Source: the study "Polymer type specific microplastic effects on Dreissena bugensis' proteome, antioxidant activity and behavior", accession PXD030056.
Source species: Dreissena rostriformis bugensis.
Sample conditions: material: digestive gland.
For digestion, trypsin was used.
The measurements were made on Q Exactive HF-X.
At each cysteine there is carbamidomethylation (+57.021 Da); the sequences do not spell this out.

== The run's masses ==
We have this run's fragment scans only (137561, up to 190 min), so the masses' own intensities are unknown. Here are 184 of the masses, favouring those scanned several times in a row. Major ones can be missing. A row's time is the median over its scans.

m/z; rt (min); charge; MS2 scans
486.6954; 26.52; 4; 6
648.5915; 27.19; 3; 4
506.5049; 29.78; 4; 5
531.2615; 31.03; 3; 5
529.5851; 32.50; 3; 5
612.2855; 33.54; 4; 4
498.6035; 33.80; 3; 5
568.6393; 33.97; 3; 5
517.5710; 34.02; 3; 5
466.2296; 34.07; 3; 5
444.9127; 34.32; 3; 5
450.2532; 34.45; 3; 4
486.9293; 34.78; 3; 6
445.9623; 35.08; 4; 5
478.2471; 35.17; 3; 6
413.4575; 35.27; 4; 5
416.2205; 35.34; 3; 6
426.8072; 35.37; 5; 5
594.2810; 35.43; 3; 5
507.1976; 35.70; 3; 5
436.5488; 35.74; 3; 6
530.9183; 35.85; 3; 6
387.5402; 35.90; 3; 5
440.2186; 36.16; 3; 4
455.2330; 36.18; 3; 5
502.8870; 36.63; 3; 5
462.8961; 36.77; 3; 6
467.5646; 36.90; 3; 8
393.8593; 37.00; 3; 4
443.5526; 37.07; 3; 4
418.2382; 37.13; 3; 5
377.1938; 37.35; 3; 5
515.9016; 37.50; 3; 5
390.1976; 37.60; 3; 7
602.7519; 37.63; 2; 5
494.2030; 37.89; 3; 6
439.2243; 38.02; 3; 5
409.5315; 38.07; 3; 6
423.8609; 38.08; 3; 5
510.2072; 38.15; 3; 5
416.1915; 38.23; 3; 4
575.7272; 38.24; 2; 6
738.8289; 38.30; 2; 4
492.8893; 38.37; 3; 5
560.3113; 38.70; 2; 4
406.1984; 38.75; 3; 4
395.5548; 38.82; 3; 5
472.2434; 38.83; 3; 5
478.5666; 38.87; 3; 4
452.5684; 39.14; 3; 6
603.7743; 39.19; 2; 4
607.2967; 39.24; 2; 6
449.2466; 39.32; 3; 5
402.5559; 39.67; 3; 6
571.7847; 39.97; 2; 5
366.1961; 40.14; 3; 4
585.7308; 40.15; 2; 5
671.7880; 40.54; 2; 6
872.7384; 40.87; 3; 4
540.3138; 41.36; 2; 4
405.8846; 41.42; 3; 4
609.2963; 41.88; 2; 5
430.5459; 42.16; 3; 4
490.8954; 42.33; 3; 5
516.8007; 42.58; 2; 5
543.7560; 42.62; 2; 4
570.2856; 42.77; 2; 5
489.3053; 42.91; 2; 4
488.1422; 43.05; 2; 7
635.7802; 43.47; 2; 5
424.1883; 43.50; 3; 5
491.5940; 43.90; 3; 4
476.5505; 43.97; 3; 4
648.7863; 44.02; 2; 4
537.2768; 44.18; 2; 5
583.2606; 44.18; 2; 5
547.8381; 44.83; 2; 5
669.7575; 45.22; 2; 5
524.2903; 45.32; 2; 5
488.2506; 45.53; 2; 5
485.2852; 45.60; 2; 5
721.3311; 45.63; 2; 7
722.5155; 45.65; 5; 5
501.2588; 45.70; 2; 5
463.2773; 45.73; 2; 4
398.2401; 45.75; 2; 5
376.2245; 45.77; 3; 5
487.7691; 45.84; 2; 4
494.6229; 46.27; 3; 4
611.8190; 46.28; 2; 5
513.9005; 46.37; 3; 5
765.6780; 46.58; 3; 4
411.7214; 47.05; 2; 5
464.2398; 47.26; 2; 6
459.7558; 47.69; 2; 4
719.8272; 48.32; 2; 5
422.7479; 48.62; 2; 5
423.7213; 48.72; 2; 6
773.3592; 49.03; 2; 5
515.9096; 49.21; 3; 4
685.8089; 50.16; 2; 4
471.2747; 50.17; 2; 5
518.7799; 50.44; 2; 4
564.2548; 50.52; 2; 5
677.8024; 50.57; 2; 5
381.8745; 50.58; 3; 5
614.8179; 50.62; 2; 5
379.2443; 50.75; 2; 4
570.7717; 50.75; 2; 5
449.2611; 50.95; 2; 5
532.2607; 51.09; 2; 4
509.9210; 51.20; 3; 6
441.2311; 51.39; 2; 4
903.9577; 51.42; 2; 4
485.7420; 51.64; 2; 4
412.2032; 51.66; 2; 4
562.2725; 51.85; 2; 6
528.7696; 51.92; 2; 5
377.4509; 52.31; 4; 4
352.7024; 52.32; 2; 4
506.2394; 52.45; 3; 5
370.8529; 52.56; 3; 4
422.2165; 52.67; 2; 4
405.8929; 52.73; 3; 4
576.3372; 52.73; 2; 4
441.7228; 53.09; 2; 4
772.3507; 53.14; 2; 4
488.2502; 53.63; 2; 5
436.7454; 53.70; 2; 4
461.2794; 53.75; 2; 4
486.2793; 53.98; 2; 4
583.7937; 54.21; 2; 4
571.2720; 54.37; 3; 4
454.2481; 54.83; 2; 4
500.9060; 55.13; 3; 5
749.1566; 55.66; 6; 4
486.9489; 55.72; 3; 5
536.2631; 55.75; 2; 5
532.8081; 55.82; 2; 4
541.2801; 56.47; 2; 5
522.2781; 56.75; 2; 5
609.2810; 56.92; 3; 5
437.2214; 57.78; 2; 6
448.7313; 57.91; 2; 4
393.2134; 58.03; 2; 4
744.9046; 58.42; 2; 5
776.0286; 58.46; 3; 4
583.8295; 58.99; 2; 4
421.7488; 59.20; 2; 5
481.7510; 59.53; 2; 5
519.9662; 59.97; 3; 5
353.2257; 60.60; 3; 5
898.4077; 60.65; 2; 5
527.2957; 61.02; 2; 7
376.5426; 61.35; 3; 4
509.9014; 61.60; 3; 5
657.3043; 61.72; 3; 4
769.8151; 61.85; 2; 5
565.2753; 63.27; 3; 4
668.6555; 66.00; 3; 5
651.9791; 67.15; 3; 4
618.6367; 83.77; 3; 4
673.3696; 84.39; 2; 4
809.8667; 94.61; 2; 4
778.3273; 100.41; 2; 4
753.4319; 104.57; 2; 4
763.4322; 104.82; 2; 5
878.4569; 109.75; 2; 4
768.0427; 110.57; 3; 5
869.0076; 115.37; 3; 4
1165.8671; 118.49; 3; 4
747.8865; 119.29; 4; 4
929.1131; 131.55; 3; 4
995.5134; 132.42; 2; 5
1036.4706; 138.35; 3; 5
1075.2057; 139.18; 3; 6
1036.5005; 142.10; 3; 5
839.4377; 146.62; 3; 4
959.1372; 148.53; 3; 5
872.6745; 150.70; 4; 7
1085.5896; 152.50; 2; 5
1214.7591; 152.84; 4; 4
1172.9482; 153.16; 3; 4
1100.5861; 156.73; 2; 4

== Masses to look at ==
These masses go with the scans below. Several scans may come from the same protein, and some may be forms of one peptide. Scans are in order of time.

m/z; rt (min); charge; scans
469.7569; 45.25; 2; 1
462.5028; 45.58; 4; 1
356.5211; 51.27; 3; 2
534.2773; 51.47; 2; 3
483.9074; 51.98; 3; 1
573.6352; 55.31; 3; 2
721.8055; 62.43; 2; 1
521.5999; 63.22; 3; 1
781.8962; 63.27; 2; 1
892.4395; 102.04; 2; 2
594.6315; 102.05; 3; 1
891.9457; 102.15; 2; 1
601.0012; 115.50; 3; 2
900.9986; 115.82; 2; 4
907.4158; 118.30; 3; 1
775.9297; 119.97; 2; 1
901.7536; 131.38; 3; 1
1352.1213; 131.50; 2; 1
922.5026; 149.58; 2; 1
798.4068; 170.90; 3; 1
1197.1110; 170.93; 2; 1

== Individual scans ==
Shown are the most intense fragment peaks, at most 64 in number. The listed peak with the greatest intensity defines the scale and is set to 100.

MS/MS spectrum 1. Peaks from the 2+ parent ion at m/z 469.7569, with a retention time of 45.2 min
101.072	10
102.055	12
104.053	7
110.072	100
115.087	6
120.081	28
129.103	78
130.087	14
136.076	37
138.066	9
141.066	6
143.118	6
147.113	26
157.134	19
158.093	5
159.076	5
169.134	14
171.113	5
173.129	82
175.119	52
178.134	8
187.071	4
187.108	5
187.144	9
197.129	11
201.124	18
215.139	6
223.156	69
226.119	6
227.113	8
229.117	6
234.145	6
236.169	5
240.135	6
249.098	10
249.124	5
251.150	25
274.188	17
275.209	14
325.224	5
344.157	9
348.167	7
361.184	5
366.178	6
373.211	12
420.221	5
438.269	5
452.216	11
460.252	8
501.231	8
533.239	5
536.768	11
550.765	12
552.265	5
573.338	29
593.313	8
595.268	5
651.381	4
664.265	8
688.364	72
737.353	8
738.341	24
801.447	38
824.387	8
Annotated peaks:
| m/z | ion |
|---|---|
| 175.119 | y1 |
| 361.184 | y3 |
| 460.252 | y4 |
| 573.338 | y5 |
| 688.364 | y6 |
| 801.447 | y7 |
| 251.150 | b2 |
| 366.178 | b3 |
| 240.135 | b4^2+ |
| 158.093 | y1-NH3 |
| 344.157 | y3-NH3 |
| 348.167 | b3-H2O |
| 223.156 | a2 |
| 143.118 | int VA-CO |
| 159.076 | int AD-CO |
| 171.113 | int VA |
| 187.071 | int AD |
| 201.124 | int ID-CO |
| 229.117 | int ID |
| 110.072 | imm. H |
Top hit: HIDLVADR [0.99]
Protein: Tubulin alpha chain (DPMN_057971, A0A9D4HCW2, Dreissena polymorpha)

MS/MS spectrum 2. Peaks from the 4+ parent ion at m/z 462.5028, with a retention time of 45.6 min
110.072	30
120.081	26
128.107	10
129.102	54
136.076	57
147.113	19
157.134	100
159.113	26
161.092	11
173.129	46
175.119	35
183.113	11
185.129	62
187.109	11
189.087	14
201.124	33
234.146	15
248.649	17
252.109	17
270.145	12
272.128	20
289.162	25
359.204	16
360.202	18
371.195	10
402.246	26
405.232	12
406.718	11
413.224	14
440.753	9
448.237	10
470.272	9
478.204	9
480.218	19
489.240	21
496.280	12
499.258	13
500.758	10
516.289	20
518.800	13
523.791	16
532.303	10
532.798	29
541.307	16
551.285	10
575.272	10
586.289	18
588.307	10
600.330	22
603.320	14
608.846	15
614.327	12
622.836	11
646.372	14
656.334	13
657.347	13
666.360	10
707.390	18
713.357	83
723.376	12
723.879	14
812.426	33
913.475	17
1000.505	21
Annotated peaks:
| m/z | ion |
|---|---|
| 175.119 | y1 |
| 289.162 | y2 |
| 402.246 | y3 |
| 516.289 | y4 |
| 603.320 | y5 |
| 541.307 | b9^2+ |
| 622.836 | b10^2+ |
| 666.360 | b11^2+ |
| 723.376 | b12^2+ |
| 499.258 | y4-NH3 |
| 586.289 | y5-NH3 |
| 248.649 | b4-NH3^2+ |
| 440.753 | b7-NH3^2+ |
| 532.303 | b9-H2O^2+ |
| 532.798 | b9-NH3^2+ |
| 614.327 | b10-NH3^2+ |
| 657.347 | b11-H2O^2+ |
| 136.076 | imm. Y |
| 723.879 | b12^2+ 13C |
Top hit: KRLDVERPSYSNLNR [0.90]
Protein: Tubulin alpha chain (DPMN_057971, A0A9D4HCW2, Dreissena polymorpha)

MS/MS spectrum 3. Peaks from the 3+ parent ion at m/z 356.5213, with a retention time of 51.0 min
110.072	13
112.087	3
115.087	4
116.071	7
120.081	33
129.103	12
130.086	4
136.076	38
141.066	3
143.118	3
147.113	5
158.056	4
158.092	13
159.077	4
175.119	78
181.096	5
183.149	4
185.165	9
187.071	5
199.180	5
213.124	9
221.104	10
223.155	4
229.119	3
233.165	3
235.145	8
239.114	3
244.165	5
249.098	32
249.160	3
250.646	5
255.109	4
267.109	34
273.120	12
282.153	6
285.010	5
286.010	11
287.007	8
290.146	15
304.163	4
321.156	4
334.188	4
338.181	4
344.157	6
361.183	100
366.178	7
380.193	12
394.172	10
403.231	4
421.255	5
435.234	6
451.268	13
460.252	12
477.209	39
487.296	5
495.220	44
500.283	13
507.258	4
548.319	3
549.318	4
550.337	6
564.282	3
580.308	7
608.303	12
Against scan 1, this peptide measures about 129.04 Da heavier. The peaks in common include that scan's y1, y3 and y4. Shifted by that mass: scan 1's b2 to 380.193 (b3 here), b3 to 495.220 (b4 here).
Annotated peaks:
| m/z | ion |
|---|---|
| 175.119 | y1 |
| 290.146 | y2 |
| 361.183 | y3 |
| 181.096 | y3^2+ |
| 460.252 | y4 |
| 267.109 | b2 |
| 380.193 | b3 |
| 495.220 | b4 |
| 608.303 | b5 |
| 158.092 | y1-NH3 |
| 273.120 | y2-NH3 |
| 344.157 | y3-NH3 |
| 249.098 | b2-H2O |
| 477.209 | b4-H2O |
| 239.114 | a2 |
| 580.308 | a5 |
| 159.077 | int AD-CO |
| 187.071 | int AD |
| 229.119 | int ID |
| 366.178 | int HID |
| 110.072 | imm. H |
| 112.087 | imm. R-NH3 |
Top hit: EHIDLVADR [0.99]
Protein: Tubulin alpha chain (DPMN_057971, A0A9D4HCW2, Dreissena polymorpha)

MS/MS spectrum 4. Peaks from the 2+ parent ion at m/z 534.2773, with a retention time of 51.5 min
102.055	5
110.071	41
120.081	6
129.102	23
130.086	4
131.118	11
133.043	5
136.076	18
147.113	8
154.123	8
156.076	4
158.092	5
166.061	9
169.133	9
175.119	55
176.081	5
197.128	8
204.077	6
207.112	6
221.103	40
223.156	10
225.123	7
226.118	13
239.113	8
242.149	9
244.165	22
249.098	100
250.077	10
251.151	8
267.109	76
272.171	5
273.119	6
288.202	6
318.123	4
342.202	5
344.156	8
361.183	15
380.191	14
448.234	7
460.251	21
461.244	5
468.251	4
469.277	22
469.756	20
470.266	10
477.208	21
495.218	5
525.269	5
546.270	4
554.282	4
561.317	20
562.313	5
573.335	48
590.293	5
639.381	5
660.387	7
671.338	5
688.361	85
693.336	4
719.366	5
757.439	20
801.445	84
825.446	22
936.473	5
Same neutral mass as scan 3, in a different charge state and at about the same time. The peaks in common include that scan's b2, b3, b4, y1, y3 and y4.
Annotated peaks:
| m/z | ion |
|---|---|
| 175.119 | y1 |
| 361.183 | y3 |
| 460.251 | y4 |
| 573.335 | y5 |
| 688.361 | y6 |
| 801.445 | y7 |
| 469.756 | y8^2+ |
| 267.109 | b2 |
| 380.191 | b3 |
| 495.218 | b4 |
| 158.092 | y1-NH3 |
| 273.119 | y2-NH3 |
| 344.156 | y3-NH3 |
| 671.338 | y6-NH3 |
| 461.244 | y8-NH3^2+ |
| 249.098 | b2-H2O |
| 477.208 | b4-H2O |
| 590.293 | b5-H2O |
| 102.055 | a1 |
| 239.113 | a2 |
| 525.269 | precursor-H2O^2+ |
| 223.156 | int HI-CO |
| 251.151 | int HI |
| 342.202 | int IDL |
| 110.071 | imm. H |
Top hit: EHIDLVADR [0.99]
Protein: Tubulin alpha chain (DPMN_057971, A0A9D4HCW2, Dreissena polymorpha)

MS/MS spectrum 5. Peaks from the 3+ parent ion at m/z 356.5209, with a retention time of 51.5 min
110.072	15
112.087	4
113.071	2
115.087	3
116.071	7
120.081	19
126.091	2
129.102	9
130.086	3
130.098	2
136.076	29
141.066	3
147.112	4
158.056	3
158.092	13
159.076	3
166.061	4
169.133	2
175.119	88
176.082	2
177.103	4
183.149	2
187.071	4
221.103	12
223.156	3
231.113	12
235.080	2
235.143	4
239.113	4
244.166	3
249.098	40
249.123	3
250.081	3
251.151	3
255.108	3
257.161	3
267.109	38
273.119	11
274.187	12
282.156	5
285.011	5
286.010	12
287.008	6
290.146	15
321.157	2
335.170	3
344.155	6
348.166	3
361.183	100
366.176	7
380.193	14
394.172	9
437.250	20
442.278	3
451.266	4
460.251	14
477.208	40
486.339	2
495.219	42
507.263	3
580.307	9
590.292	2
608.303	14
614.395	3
The same neutral mass as scan 4, at another charge and at about the same time. Shared peaks include that scan's b2, b3, b4, y1, y3 and y4.
Annotated peaks:
| m/z | ion |
|---|---|
| 175.119 | y1 |
| 290.146 | y2 |
| 361.183 | y3 |
| 460.251 | y4 |
| 267.109 | b2 |
| 380.193 | b3 |
| 495.219 | b4 |
| 608.303 | b5 |
| 158.092 | y1-NH3 |
| 273.119 | y2-NH3 |
| 344.155 | y3-NH3 |
| 249.098 | b2-H2O |
| 477.208 | b4-H2O |
| 590.292 | b5-H2O |
| 239.113 | a2 |
| 580.307 | a5 |
| 159.076 | int AD-CO |
| 187.071 | int AD |
| 223.156 | int HI-CO |
| 251.151 | int HI |
| 366.176 | int HID |
| 110.072 | imm. H |
| 112.087 | imm. R-NH3 |
Top hit: EHIDLVADR [0.99]
Protein: Tubulin alpha chain (DPMN_057971, A0A9D4HCW2, Dreissena polymorpha)

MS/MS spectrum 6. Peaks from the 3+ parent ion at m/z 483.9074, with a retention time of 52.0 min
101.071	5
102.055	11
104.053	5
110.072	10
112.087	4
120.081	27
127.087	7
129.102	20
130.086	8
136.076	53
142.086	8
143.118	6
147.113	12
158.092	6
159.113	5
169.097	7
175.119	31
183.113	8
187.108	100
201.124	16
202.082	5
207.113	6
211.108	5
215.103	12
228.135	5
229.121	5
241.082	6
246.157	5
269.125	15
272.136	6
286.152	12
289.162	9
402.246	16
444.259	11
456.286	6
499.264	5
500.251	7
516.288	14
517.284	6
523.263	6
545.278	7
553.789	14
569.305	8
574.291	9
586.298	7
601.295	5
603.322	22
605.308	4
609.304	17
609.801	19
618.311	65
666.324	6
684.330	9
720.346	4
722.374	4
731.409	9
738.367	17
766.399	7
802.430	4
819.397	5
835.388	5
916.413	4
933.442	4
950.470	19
Relative to scan 2, the neutral mass is about 397.28 Da lighter. Recurring here: scan 2's y1, y2, y3, y4 and y5.
Annotated peaks:
| m/z | ion |
|---|---|
| 175.119 | y1 |
| 289.162 | y2 |
| 402.246 | y3 |
| 516.288 | y4 |
| 603.322 | y5 |
| 950.470 | y8 |
| 553.789 | y9^2+ |
| 618.311 | y10^2+ |
| 215.103 | b2 |
| 500.251 | b4 |
| 684.330 | b6 |
| 158.092 | y1-NH3 |
| 272.136 | y2-NH3 |
| 499.264 | y4-NH3 |
| 586.298 | y5-NH3 |
| 933.442 | y8-NH3 |
| 545.278 | y9-NH3^2+ |
| 609.304 | y10-H2O^2+ |
| 609.801 | y10-NH3^2+ |
| 666.324 | b6-H2O |
| 916.413 | b8-H2O |
| 187.108 | a2 |
| 201.124 | int VE-CO |
| 202.082 | int SN |
| 211.108 | int VE-H2O |
| 228.135 | int NL |
| 229.121 | int VE |
| 286.152 | int ER |
| 102.055 | imm. E |
| 112.087 | imm. R-NH3 |
| 136.076 | imm. Y |
Top hit: DVERPSYSNLNR [0.99]
Protein: Tubulin alpha chain (DPMN_057971, A0A9D4HCW2, Dreissena polymorpha)

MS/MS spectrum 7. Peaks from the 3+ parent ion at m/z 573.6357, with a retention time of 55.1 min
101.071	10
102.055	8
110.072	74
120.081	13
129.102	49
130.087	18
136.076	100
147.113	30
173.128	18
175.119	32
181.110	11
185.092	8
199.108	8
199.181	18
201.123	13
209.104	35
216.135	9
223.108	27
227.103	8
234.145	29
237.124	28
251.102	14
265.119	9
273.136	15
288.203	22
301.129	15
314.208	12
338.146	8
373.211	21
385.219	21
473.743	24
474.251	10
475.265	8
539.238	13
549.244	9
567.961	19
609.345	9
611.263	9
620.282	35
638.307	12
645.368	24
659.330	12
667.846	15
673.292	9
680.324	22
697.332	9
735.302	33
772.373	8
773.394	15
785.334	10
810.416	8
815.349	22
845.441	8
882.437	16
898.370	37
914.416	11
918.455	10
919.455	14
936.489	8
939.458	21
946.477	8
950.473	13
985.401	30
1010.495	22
Annotated peaks:
| m/z | ion |
|---|---|
| 175.119 | y1 |
| 950.473 | y8 |
| 667.846 | y11^2+ |
| 385.219 | b3 |
| 659.330 | b11^2+ |
| 773.394 | y13-NH3^2+ |
| 936.489 | b8-NH3 |
| 567.961 | precursor-NH3^3+ |
| 102.055 | imm. E |
| 136.076 | imm. Y |
Top hit: RLDVERPSYSNLNR [0.90]
Protein: Tubulin alpha chain (DPMN_057971, A0A9D4HCW2, Dreissena polymorpha)

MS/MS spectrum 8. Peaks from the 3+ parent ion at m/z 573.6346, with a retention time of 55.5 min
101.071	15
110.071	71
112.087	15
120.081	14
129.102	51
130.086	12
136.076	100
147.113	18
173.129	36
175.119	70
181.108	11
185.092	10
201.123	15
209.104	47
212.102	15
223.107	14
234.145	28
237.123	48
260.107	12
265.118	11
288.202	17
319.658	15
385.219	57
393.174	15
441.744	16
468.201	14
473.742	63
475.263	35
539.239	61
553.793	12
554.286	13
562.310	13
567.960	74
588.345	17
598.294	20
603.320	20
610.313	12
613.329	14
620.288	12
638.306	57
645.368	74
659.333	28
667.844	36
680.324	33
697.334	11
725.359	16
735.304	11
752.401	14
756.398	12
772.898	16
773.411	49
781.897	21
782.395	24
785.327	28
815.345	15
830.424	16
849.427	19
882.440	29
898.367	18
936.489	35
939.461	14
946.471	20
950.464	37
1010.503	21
The same precursor as scan 7 and at about the same time. Recurring here: scan 7's b3, b11^2+, y1, y8 and y11^2+.
Annotated peaks:
| m/z | ion |
|---|---|
| 175.119 | y1 |
| 603.320 | y5 |
| 950.464 | y8 |
| 553.793 | y9^2+ |
| 667.844 | y11^2+ |
| 725.359 | y12^2+ |
| 781.897 | y13^2+ |
| 385.219 | b3 |
| 613.329 | b5 |
| 659.333 | b11^2+ |
| 772.898 | b13^2+ |
| 752.401 | b6-NH3 |
| 936.489 | b8-NH3 |
| 567.960 | precursor-NH3^3+ |
| 112.087 | imm. R-NH3 |
| 136.076 | imm. Y |
| 782.395 | y13^2+ 13C |
Top hit: RLDVERPSYSNLNR [0.99]
Protein: Tubulin alpha chain (DPMN_057971, A0A9D4HCW2, Dreissena polymorpha)

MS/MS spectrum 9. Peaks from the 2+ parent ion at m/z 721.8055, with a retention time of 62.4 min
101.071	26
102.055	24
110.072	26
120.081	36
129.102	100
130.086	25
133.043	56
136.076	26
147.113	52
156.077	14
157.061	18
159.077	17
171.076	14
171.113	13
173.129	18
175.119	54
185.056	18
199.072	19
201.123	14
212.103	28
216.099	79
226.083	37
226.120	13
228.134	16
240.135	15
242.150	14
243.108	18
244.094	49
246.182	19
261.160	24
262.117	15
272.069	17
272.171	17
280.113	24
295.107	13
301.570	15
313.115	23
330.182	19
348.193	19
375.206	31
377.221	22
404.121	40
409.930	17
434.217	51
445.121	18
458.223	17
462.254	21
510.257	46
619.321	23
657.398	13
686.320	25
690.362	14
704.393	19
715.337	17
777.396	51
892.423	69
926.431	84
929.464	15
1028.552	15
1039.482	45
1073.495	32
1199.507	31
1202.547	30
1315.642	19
Annotated peaks:
| m/z | ion |
|---|---|
| 147.113 | y1 |
| 246.182 | y2 |
| 377.221 | y3 |
| 619.321 | y5 |
| 690.362 | y6 |
| 777.396 | y7 |
| 892.423 | y8 |
| 1039.482 | y9 |
| 1199.507 | y10 |
| 244.094 | b2 |
| 404.121 | b3 |
| 129.102 | y1-H2O |
| 130.086 | y1-NH3 |
| 226.083 | b2-H2O |
| 216.099 | a2 |
| 101.071 | imm. Q |
| 102.055 | imm. E |
| 120.081 | imm. F |
| 133.043 | imm. C(cam) |
Top hit: NECFDSANQMVK [0.99]
Protein: Tubulin alpha chain (DPMN_057971, A0A9D4HCW2, Dreissena polymorpha)

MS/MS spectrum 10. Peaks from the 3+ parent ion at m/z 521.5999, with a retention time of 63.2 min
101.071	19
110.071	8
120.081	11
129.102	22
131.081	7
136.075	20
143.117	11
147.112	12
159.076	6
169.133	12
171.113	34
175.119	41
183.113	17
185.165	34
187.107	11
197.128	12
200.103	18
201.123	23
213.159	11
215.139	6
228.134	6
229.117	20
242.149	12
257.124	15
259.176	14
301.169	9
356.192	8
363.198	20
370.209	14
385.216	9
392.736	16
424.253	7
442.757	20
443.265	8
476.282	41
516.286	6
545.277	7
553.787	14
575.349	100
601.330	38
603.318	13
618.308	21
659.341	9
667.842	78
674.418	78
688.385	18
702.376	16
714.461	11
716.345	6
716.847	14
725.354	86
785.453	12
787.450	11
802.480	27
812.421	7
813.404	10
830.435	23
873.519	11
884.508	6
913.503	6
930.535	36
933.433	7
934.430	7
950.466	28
Against scan 6, the neutral mass is about 113.08 Da heavier. The peaks in common include that scan's y1, y4, y5, y8, y9^2+ and y10^2+.
Annotated peaks:
| m/z | ion |
|---|---|
| 175.119 | y1 |
| 516.286 | y4 |
| 603.318 | y5 |
| 950.466 | y8 |
| 553.787 | y9^2+ |
| 618.308 | y10^2+ |
| 667.842 | y11^2+ |
| 725.354 | y12^2+ |
| 229.117 | b2 |
| 385.216 | y3-NH3 |
| 933.433 | y8-NH3 |
| 545.277 | y9-NH3^2+ |
| 716.345 | y12-H2O^2+ |
| 716.847 | y12-NH3^2+ |
| 201.123 | a2 |
| 136.075 | imm. Y |
| 934.430 | y8-NH3 13C |
Top hit: LDVERPSYSNLNR [0.99]
Protein: Tubulin alpha chain (DPMN_057971, A0A9D4HCW2, Dreissena polymorpha)
Further peaks fit a co-eluting peptide: LGAQVVITSR (2+), giving b2 171.113, b3 242.149, y3 363.198, b4 370.209, y4 476.282, y5 575.349, y6 674.418, y7 802.480, y9 930.535

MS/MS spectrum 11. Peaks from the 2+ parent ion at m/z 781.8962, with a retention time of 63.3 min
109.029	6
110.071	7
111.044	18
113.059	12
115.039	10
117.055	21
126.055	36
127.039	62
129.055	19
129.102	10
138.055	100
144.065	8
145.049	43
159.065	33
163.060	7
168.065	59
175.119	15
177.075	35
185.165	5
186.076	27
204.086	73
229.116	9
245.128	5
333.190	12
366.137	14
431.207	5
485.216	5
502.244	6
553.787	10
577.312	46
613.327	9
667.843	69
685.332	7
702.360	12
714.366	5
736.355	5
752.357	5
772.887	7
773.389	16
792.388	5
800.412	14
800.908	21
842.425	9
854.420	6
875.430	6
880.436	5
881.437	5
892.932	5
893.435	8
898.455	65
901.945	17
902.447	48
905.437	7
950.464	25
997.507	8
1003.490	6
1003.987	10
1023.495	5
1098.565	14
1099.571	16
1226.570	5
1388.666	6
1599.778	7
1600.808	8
Same neutral mass as scan 10, in a different charge state and at about the same time. Shared peaks include scan 10's b2, y1, y8, y9^2+ and y11^2+.
Annotated peaks:
| m/z | ion |
|---|---|
| 175.119 | y1 |
| 950.464 | y8 |
| 553.787 | y9^2+ |
| 667.843 | y11^2+ |
| 229.116 | b2 |
| 613.327 | b5 |
| 1388.666 | b12 |
| 772.887 | precursor-H2O^2+ |
| 773.389 | precursor-NH3^2+ |
Top hit: LDVERPSYSNLNR [0.90]
Protein: Tubulin alpha chain (DPMN_057971, A0A9D4HCW2, Dreissena polymorpha)

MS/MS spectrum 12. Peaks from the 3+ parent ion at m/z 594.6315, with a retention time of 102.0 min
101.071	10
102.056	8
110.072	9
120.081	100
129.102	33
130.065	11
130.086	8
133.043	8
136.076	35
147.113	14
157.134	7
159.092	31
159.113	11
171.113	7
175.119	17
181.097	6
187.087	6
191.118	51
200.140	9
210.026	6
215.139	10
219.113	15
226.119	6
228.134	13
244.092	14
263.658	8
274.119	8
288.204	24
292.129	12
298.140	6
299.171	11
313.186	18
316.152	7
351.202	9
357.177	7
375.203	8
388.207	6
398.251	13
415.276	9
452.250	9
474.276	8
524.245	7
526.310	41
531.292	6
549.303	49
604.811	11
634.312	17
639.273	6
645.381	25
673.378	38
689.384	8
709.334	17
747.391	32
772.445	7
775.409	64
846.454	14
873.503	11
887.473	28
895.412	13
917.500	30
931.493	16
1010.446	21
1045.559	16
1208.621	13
Annotated peaks:
| m/z | ion |
|---|---|
| 147.113 | y1 |
| 351.202 | y3 |
| 452.250 | y4 |
| 549.303 | y5 |
| 709.334 | y6 |
| 895.412 | y7 |
| 1010.446 | y8 |
| 398.251 | b3 |
| 526.310 | b4 |
| 263.658 | b4^2+ |
| 673.378 | b5 |
| 772.445 | b6 |
| 887.473 | b7 |
| 129.102 | y1-H2O |
| 130.086 | y1-NH3 |
| 531.292 | y5-H2O |
| 191.118 | b3-NH3^2+ |
| 645.381 | a5 |
| 375.203 | int QFV |
| 101.071 | imm. Q |
| 120.081 | imm. F |
| 133.043 | imm. C(cam) |
| 159.092 | imm. W |
Top hit: RQIQFVDWCPTGFK [0.99]
Protein: Tubulin alpha chain (DPMN_057971, A0A9D4HCW2, Dreissena polymorpha)
Further peaks fit a co-eluting peptide: AFENIYQAVLCGNRK (3+), giving b2 219.113, y4 474.276, y5 634.312, y6 747.391, y8 917.500, y9 1045.559, y10 1208.621

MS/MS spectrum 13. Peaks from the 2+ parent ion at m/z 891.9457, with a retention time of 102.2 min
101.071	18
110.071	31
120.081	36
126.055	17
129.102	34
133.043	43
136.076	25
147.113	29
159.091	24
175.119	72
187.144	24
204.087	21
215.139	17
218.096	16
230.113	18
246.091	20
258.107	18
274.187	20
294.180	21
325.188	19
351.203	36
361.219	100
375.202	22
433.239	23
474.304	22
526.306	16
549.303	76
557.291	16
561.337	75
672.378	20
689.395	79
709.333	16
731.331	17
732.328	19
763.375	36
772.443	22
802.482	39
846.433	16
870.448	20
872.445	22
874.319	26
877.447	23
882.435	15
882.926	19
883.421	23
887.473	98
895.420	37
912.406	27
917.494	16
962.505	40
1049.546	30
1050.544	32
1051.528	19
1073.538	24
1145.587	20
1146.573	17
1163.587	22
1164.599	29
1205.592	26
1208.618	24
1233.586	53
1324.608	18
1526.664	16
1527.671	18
Annotated peaks:
| m/z | ion |
|---|---|
| 147.113 | y1 |
| 294.180 | y2 |
| 351.203 | y3 |
| 549.303 | y5 |
| 709.333 | y6 |
| 895.420 | y7 |
| 526.306 | b4 |
| 772.443 | b6 |
| 887.473 | b7 |
| 1073.538 | b8 |
| 1233.586 | b9 |
| 129.102 | y1-H2O |
| 870.448 | b7-NH3 |
| 1205.592 | a9 |
| 882.435 | precursor-H2O^2+ |
| 882.926 | precursor-NH3^2+ |
| 375.202 | int QFV |
| 101.071 | imm. Q |
| 120.081 | imm. F |
| 133.043 | imm. C(cam) |
| 159.091 | imm. W |
| 883.421 | precursor-NH3^2+ 13C |
Top hit: RQIQFVDWCPTGFK picked at isotope +1 [0.99]
Protein: Tubulin alpha chain (DPMN_057971, A0A9D4HCW2, Dreissena polymorpha)

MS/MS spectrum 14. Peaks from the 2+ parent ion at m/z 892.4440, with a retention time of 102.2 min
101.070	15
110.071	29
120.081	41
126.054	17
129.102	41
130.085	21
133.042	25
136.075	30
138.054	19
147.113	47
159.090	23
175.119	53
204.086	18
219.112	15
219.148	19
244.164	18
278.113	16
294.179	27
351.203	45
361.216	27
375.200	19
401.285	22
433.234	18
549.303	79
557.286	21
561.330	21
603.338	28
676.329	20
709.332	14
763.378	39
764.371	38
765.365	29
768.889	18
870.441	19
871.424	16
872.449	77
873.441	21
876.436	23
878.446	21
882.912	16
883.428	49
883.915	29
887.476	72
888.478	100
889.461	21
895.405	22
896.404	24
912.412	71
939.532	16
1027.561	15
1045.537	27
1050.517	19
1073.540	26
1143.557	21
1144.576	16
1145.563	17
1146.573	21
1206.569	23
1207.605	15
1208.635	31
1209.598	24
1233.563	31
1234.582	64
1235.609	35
Annotated peaks:
| m/z | ion |
|---|---|
| 147.113 | y1 |
| 294.179 | y2 |
| 351.203 | y3 |
| 549.303 | y5 |
| 709.332 | y6 |
| 895.405 | y7 |
| 887.476 | b7 |
| 1073.540 | b8 |
| 1233.563 | b9 |
| 129.102 | y1-H2O |
| 130.085 | y1-NH3 |
| 870.441 | b7-NH3 |
| 375.200 | int QFV |
| 101.070 | imm. Q |
| 120.081 | imm. F |
| 133.042 | imm. C(cam) |
| 159.090 | imm. W |
| 888.478 | b7 13C |
| 896.404 | y7 13C |
Top hit: RQIQFVDWCPTGFK picked at isotope +2 [0.85]; or another sequence or form [0.15]
Protein: Tubulin alpha chain (DPMN_057971, A0A9D4HCW2, Dreissena polymorpha)

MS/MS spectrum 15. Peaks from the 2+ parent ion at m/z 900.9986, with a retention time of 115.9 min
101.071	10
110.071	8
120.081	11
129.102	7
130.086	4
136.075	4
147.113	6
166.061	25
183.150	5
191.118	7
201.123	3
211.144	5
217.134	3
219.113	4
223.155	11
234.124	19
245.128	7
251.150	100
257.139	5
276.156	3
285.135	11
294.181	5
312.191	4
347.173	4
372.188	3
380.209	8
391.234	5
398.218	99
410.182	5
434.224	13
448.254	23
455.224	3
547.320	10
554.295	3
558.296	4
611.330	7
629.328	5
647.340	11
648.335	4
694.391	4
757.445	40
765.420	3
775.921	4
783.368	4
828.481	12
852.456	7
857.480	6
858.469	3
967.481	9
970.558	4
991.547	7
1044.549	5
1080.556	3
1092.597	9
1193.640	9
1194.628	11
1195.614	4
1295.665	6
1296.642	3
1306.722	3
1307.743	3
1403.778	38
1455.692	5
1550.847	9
Annotated peaks:
| m/z | ion |
|---|---|
| 147.113 | y1 |
| 276.156 | y2 |
| 434.224 | y4 |
| 757.445 | y7 |
| 828.481 | y8 |
| 991.547 | y9 |
| 1092.597 | y10 |
| 1193.640 | y11 |
| 1306.722 | y12 |
| 1403.778 | y13 |
| 1550.847 | y14 |
| 775.921 | y14^2+ |
| 251.150 | b2 |
| 398.218 | b3 |
| 1044.549 | b9 |
| 129.102 | y1-H2O |
| 130.086 | y1-NH3 |
| 380.209 | b3-H2O |
| 223.155 | a2 |
| 183.150 | int PL-CO |
| 201.123 | int IS |
| 211.144 | int PL |
| 217.134 | int FP-CO |
| 245.128 | int FP |
| 257.139 | int HF-CO |
| 285.135 | int HF |
| 294.181 | int PLT-H2O |
| 312.191 | int PLT |
| 647.340 | int PLTTYA |
| 110.071 | imm. H |
| 120.081 | imm. F |
| 136.075 | imm. Y |
Top hit: IHFPLTTYAPLISAEK [0.99]
Protein: Tubulin alpha chain (DPMN_057971, A0A9D4HCW2, Dreissena polymorpha)

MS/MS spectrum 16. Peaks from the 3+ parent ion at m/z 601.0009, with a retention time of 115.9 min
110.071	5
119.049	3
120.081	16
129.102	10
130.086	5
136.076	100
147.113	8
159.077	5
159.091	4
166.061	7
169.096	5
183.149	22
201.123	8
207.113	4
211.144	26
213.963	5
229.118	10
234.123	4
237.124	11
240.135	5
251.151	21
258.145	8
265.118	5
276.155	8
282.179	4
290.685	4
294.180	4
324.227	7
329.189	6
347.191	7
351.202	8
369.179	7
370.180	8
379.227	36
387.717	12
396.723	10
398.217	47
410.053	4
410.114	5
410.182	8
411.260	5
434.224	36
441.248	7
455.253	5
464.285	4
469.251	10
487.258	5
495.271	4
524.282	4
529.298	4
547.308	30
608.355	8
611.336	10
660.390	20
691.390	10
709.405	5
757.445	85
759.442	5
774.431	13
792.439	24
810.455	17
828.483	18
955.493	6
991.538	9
The same neutral mass as scan 15, in a different charge state and at about the same time. Shared peaks include scan 15's b2, b3, y1, y2, y4, y7, y8 and y9.
Annotated peaks:
| m/z | ion |
|---|---|
| 147.113 | y1 |
| 276.155 | y2 |
| 347.191 | y3 |
| 434.224 | y4 |
| 547.308 | y5 |
| 660.390 | y6 |
| 757.445 | y7 |
| 379.227 | y7^2+ |
| 828.483 | y8 |
| 991.538 | y9 |
| 251.151 | b2 |
| 398.217 | b3 |
| 495.271 | b4 |
| 608.355 | b5 |
| 709.405 | b6 |
| 810.455 | b7 |
| 487.258 | b8^2+ |
| 129.102 | y1-H2O |
| 130.086 | y1-NH3 |
| 258.145 | y2-H2O |
| 529.298 | y5-H2O |
| 691.390 | b6-H2O |
| 792.439 | b7-H2O |
| 396.723 | b7-H2O^2+ |
| 955.493 | b8-H2O |
| 159.077 | int SA |
| 169.096 | int AP |
| 183.149 | int PL-CO |
| 201.123 | int IS |
| 211.144 | int PL |
| 237.124 | int TY-CO |
| 265.118 | int TY |
| 282.179 | int APL |
| 324.227 | int PLI |
| 411.260 | int PLIS |
| 611.336 | int PLISAE |
| 110.071 | imm. H |
| 120.081 | imm. F |
| 136.076 | imm. Y |
Top hit: IHFPLTTYAPLISAEK [0.99]
Protein: Tubulin alpha chain (DPMN_057971, A0A9D4HCW2, Dreissena polymorpha)

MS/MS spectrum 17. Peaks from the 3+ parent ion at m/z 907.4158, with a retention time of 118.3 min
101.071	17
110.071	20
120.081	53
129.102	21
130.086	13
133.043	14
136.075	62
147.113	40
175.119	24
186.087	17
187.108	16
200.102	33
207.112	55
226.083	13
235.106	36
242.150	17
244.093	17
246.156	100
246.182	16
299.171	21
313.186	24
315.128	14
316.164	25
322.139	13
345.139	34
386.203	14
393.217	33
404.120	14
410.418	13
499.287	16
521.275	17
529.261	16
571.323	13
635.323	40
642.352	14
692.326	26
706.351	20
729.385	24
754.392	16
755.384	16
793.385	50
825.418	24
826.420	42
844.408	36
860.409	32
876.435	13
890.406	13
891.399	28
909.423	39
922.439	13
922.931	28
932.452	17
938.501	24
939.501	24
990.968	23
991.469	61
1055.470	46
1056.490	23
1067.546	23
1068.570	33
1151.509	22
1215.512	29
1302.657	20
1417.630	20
Annotated peaks:
| m/z | ion |
|---|---|
| 147.113 | y1 |
| 246.182 | y2 |
| 393.217 | y3 |
| 521.275 | y4 |
| 635.323 | y5 |
| 706.351 | y6 |
| 793.385 | y7 |
| 1055.470 | y9 |
| 1215.512 | y10 |
| 235.106 | b2 |
| 322.139 | b3 |
| 692.326 | b6 |
| 129.102 | y1-H2O |
| 130.086 | y1-NH3 |
| 571.323 | y5-CH4SO |
| 642.352 | y6-CH4SO |
| 729.385 | y7-CH4SO |
| 890.406 | y8-H2O |
| 891.399 | y8-NH3 |
| 1151.509 | y10-CH4SO |
| 860.409 | b8-H2O |
| 207.112 | a2 |
| 299.171 | int VAQ |
| 313.186 | int AQL |
| 315.128 | int ANE |
| 345.139 | int SEQ |
| 386.203 | int SVAQ |
| 404.120 | int NEC |
| 101.071 | imm. Q |
| 120.081 | imm. F |
| 133.043 | imm. C(cam) |
| 136.075 | imm. Y |
Top hit: AYSEQLSVAQLANECFDSANQM[+15.9949]VK picked at isotope +1 [0.95]
Protein: Tubulin alpha chain (DPMN_057971, A0A9D4HCW2, Dreissena polymorpha)

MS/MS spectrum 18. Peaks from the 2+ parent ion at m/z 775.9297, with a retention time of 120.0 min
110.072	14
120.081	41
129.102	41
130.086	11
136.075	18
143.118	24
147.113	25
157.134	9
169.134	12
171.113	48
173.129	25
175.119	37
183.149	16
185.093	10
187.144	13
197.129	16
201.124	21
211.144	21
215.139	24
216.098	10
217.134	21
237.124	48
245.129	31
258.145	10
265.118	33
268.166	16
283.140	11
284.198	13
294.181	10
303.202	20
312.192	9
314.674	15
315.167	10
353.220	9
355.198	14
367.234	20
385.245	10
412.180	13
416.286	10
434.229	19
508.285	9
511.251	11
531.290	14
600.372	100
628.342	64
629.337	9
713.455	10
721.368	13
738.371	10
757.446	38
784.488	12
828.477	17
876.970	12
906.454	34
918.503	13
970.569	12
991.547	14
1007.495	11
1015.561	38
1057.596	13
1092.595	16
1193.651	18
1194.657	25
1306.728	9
Relative to scan 16, this peptide measures about 250.14 Da lighter. The peaks in common include that scan's y1, y4, y7, y8 and y9. Shifted by that mass: scan 16's b4 to 245.129 (b2 here).
Annotated peaks:
| m/z | ion |
|---|---|
| 147.113 | y1 |
| 434.229 | y4 |
| 757.446 | y7 |
| 828.477 | y8 |
| 991.547 | y9 |
| 1092.595 | y10 |
| 1193.651 | y11 |
| 1306.728 | y12 |
| 245.129 | b2 |
| 129.102 | y1-H2O |
| 130.086 | y1-NH3 |
| 258.145 | y2-H2O |
| 217.134 | a2 |
| 294.181 | int PLT-H2O |
| 312.192 | int PLT |
| 385.245 | int LISA |
| 120.081 | imm. F |
| 136.075 | imm. Y |
| 1194.657 | y11 13C |
Top hit: FPLTTYAPLISAEK [0.99]
Protein: Tubulin alpha chain (DPMN_057971, A0A9D4HCW2, Dreissena polymorpha)

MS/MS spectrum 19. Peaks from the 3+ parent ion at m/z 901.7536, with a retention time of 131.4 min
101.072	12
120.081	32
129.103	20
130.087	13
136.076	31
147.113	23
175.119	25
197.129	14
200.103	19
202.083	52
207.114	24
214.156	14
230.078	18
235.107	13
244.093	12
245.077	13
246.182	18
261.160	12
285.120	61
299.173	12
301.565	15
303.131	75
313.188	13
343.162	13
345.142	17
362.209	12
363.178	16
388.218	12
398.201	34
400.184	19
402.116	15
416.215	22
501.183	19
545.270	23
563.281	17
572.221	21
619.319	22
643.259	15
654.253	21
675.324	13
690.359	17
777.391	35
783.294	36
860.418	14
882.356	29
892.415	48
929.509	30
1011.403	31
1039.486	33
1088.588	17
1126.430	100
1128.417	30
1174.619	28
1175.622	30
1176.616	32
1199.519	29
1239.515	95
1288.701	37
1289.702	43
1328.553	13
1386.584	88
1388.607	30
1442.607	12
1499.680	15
Relative to scan 9, the neutral mass is about 1260.64 Da heavier. Shared peaks include that scan's y1, y2, y5, y6, y7, y8, y9 and y10.
Annotated peaks:
| m/z | ion |
|---|---|
| 147.113 | y1 |
| 246.182 | y2 |
| 619.319 | y5 |
| 690.359 | y6 |
| 777.391 | y7 |
| 892.415 | y8 |
| 1039.486 | y9 |
| 1199.519 | y10 |
| 1328.553 | y11 |
| 1442.607 | y12 |
| 235.107 | b2 |
| 129.103 | y1-H2O |
| 130.087 | y1-NH3 |
| 860.418 | b8-H2O |
| 207.114 | a2 |
| 299.173 | int VAQ |
| 313.188 | int AQL |
| 345.142 | int SEQ |
| 101.072 | imm. Q |
| 120.081 | imm. F |
| 136.076 | imm. Y |
Top hit: AYSEQLSVAQLANECFDSANQMVK [0.90]
Protein: Tubulin alpha chain (DPMN_057971, A0A9D4HCW2, Dreissena polymorpha)
Further peaks fit a co-eluting peptide: SNTLFIDEVECMGMR (2+), giving y1 175.119, b2 202.083, b3 303.131, y3 363.178, b4 416.215, b5 563.281, y5 654.253, y6 783.294, y7 882.356, y8 1011.403, y9 1126.430, y10 1239.515, y11 1386.584

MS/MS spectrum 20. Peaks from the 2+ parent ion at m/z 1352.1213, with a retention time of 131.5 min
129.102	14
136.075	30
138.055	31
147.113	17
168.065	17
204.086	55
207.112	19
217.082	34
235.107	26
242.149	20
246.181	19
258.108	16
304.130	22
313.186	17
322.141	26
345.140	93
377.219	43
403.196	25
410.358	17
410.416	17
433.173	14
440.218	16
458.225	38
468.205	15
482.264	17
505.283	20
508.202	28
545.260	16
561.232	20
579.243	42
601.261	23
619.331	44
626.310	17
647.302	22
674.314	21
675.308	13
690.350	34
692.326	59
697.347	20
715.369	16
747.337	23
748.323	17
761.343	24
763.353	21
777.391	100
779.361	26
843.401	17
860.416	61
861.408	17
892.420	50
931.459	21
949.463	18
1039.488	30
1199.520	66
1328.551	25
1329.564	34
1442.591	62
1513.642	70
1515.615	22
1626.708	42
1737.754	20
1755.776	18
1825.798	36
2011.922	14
The same neutral mass as scan 19, at another charge and at about the same time. Recurring here: that scan's y2, y5, y7, y8, y9, y10, y11 and y12.
Annotated peaks:
| m/z | ion |
|---|---|
| 147.113 | y1 |
| 246.181 | y2 |
| 377.219 | y3 |
| 505.283 | y4 |
| 619.331 | y5 |
| 777.391 | y7 |
| 892.420 | y8 |
| 1039.488 | y9 |
| 1199.520 | y10 |
| 1328.551 | y11 |
| 1442.591 | y12 |
| 1513.642 | y13 |
| 1626.708 | y14 |
| 1825.798 | y16 |
| 2011.922 | y18 |
| 235.107 | b2 |
| 322.141 | b3 |
| 579.243 | b5 |
| 692.326 | b6 |
| 779.361 | b7 |
| 949.463 | b9 |
| 129.102 | y1-H2O |
| 748.323 | y13-H2O^2+ |
| 1737.754 | y15-NH3 |
| 304.130 | b3-H2O |
| 433.173 | b4-H2O |
| 561.232 | b5-H2O |
| 674.314 | b6-H2O |
| 675.308 | b6-NH3 |
| 761.343 | b7-H2O |
| 860.416 | b8-H2O |
| 861.408 | b8-NH3 |
| 931.459 | b9-H2O |
| 207.112 | a2 |
| 217.082 | int SE |
| 242.149 | int QL |
| 258.108 | int EQ |
| 313.186 | int AQL |
| 345.140 | int SEQ |
| 458.225 | int SEQL |
| 508.202 | int YSEQ |
| 136.075 | imm. Y |
| 1329.564 | y11 13C |
Top hit: AYSEQLSVAQLANECFDSANQMVK [0.99]
Protein: Tubulin alpha chain (DPMN_057971, A0A9D4HCW2, Dreissena polymorpha)

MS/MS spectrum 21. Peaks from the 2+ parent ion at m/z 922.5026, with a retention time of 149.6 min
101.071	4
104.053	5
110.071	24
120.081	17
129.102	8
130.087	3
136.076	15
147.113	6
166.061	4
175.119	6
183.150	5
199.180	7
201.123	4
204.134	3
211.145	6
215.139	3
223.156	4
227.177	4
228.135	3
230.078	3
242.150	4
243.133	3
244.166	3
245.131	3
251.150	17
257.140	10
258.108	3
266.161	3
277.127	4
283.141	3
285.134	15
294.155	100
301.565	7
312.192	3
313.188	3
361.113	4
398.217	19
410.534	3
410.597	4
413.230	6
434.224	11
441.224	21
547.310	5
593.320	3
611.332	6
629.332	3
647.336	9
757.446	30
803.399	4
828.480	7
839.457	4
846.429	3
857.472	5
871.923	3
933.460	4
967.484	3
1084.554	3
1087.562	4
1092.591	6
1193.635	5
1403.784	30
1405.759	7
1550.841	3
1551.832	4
Relative to scan 15, the neutral mass is about 43.01 Da heavier. Shared peaks include that scan's y1, y4, y7, y8, y10, y11, y13 and y14. Shifted by that mass: that scan's b2 to 294.155, b3 to 441.224, b9 to 1087.562.
Annotated peaks:
| m/z | ion |
|---|---|
| 147.113 | y1 |
| 434.224 | y4 |
| 547.310 | y5 |
| 757.446 | y7 |
| 828.480 | y8 |
| 1092.591 | y10 |
| 1193.635 | y11 |
| 1403.784 | y13 |
| 1550.841 | y14 |
| 294.155 | b2 |
| 441.224 | b3 |
| 1087.562 | b9 |
| 130.087 | y1-NH3 |
| 129.102 | a1 |
| 266.161 | a2 |
| 413.230 | a3 |
| 183.150 | int PL-CO |
| 199.180 | int LI-CO |
| 201.123 | int IS |
| 211.145 | int PL |
| 215.139 | int LT |
| 227.177 | int LI |
| 257.140 | int HF-CO |
| 285.134 | int HF |
| 312.192 | int PLT |
| 647.336 | int PLTTYA |
| 110.071 | imm. H |
| 120.081 | imm. F |
| 136.076 | imm. Y |
| 1551.832 | y14 13C |
Top hit: [+43.0058]-IHFPLTTYAPLISAEK [0.85]; or another sequence or form [0.15]
Protein: Tubulin alpha chain (DPMN_057971, A0A9D4HCW2, Dreissena polymorpha)

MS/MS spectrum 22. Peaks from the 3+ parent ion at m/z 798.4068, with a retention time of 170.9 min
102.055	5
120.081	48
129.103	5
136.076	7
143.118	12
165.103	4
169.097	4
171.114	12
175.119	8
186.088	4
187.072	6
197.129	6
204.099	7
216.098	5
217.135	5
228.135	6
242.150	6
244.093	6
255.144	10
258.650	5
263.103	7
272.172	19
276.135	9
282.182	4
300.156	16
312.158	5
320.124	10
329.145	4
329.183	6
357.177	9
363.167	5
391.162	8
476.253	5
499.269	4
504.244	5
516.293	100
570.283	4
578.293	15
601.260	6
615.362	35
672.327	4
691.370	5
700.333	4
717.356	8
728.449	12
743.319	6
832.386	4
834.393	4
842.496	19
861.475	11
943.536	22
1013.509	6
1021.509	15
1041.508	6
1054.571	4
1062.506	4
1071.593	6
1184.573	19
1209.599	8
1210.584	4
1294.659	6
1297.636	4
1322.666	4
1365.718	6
Annotated peaks:
| m/z | ion |
|---|---|
| 175.119 | y1 |
| 272.172 | y2 |
| 516.293 | y4 |
| 258.650 | y4^2+ |
| 615.362 | y5 |
| 728.449 | y6 |
| 842.496 | y7 |
| 943.536 | y8 |
| 1071.593 | y9 |
| 263.103 | b2 |
| 320.124 | b3 |
| 391.162 | b4 |
| 504.244 | b5 |
| 717.356 | b7 |
| 832.386 | b8 |
| 255.144 | y2-NH3 |
| 499.269 | y4-NH3 |
| 1054.571 | y9-NH3 |
| 601.260 | b6-NH3 |
| 700.333 | b7-NH3 |
| 363.167 | a4 |
| 476.253 | a5 |
| 197.129 | int VP |
| 216.098 | int TN |
| 228.135 | int LN |
| 242.150 | int GAL |
| 244.093 | int DGA |
| 276.135 | int FQ |
| 329.145 | int NVD |
| 329.183 | int TNL |
| 357.177 | int DGAL |
| 102.055 | imm. E |
| 120.081 | imm. F |
Top hit: FDGALNVDLTEFQTNLVPFPR [0.99]
Protein: Tubulin alpha chain (DPMN_057971, A0A9D4HCW2, Dreissena polymorpha)

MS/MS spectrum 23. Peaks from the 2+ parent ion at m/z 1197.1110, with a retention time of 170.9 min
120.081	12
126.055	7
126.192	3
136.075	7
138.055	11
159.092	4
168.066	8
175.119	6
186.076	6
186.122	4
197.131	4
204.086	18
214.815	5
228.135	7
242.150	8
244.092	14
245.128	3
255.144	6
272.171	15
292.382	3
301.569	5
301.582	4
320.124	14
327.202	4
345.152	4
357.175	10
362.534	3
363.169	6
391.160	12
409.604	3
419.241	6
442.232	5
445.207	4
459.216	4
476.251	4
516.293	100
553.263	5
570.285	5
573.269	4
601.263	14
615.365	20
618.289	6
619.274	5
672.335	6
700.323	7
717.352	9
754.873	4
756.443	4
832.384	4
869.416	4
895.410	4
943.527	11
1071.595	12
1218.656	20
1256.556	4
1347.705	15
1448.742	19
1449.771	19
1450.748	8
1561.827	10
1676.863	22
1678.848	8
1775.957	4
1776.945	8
The same neutral mass as scan 22, at another charge and at about the same time. Recurring here: scan 22's b7, b8, y1, y2, y4, y5, y8 and y9.
Annotated peaks:
| m/z | ion |
|---|---|
| 175.119 | y1 |
| 272.171 | y2 |
| 419.241 | y3 |
| 516.293 | y4 |
| 615.365 | y5 |
| 943.527 | y8 |
| 1071.595 | y9 |
| 1218.656 | y10 |
| 1347.705 | y11 |
| 1448.742 | y12 |
| 1561.827 | y13 |
| 1676.863 | y14 |
| 320.124 | b3 |
| 391.160 | b4 |
| 618.289 | b6 |
| 717.352 | b7 |
| 832.384 | b8 |
| 255.144 | y2-NH3 |
| 601.263 | b6-NH3 |
| 700.323 | b7-NH3 |
| 363.169 | a4 |
| 228.135 | int LN |
| 242.150 | int GAL |
| 244.092 | int DGA |
| 245.128 | int PF |
| 327.202 | int LNV |
| 357.175 | int DGAL |
| 442.232 | int LNVD |
| 120.081 | imm. F |
Top hit: FDGALNVDLTEFQTNLVPFPR [0.99]
Protein: Tubulin alpha chain (DPMN_057971, A0A9D4HCW2, Dreissena polymorpha)

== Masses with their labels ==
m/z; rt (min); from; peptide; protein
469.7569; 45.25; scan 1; HIDLVADR; Tubulin alpha chain (A0A9D4HCW2)
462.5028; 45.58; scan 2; KRLDVERPSYSNLNR; Tubulin alpha chain (A0A9D4HCW2)
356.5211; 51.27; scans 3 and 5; EHIDLVADR; Tubulin alpha chain (A0A9D4HCW2)
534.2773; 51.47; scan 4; EHIDLVADR; Tubulin alpha chain (A0A9D4HCW2)
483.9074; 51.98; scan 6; DVERPSYSNLNR; Tubulin alpha chain (A0A9D4HCW2)
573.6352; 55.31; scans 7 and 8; RLDVERPSYSNLNR; Tubulin alpha chain (A0A9D4HCW2)
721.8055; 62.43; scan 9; NECFDSANQMVK; Tubulin alpha chain (A0A9D4HCW2)
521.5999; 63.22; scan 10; LDVERPSYSNLNR; Tubulin alpha chain (A0A9D4HCW2)
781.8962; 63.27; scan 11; LDVERPSYSNLNR; Tubulin alpha chain (A0A9D4HCW2)
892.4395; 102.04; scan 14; RQIQFVDWCPTGFK picked at isotope +2; Tubulin alpha chain (A0A9D4HCW2)
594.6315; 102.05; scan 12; RQIQFVDWCPTGFK; Tubulin alpha chain (A0A9D4HCW2)
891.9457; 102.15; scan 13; RQIQFVDWCPTGFK picked at isotope +1; Tubulin alpha chain (A0A9D4HCW2)
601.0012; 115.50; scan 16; IHFPLTTYAPLISAEK; Tubulin alpha chain (A0A9D4HCW2)
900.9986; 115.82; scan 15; IHFPLTTYAPLISAEK; Tubulin alpha chain (A0A9D4HCW2)
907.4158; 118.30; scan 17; AYSEQLSVAQLANECFDSANQM[+15.9949]VK picked at isotope +1; Tubulin alpha chain (A0A9D4HCW2)
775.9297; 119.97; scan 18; FPLTTYAPLISAEK; Tubulin alpha chain (A0A9D4HCW2)
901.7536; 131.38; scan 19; AYSEQLSVAQLANECFDSANQMVK; Tubulin alpha chain (A0A9D4HCW2)
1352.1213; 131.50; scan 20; AYSEQLSVAQLANECFDSANQMVK; Tubulin alpha chain (A0A9D4HCW2)
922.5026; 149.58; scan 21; [+43.0058]-IHFPLTTYAPLISAEK; Tubulin alpha chain (A0A9D4HCW2)
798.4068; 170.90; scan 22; FDGALNVDLTEFQTNLVPFPR; Tubulin alpha chain (A0A9D4HCW2)
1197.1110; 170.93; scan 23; FDGALNVDLTEFQTNLVPFPR; Tubulin alpha chain (A0A9D4HCW2)

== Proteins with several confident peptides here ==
- Scans 1, 2, 3, 4, 5, 6, 7, 8, 9, 10, 11, 12, 13, 14, 15, 16, 17, 18, 19, 20, 21, 22 and 23: 12 peptides of Tubulin alpha chain (DPMN_057971, A0A9D4HCW2, Dreissena polymorpha). These scans cover residues 114-122, 216-230, 245-305 and 340-353 of its 453 residues.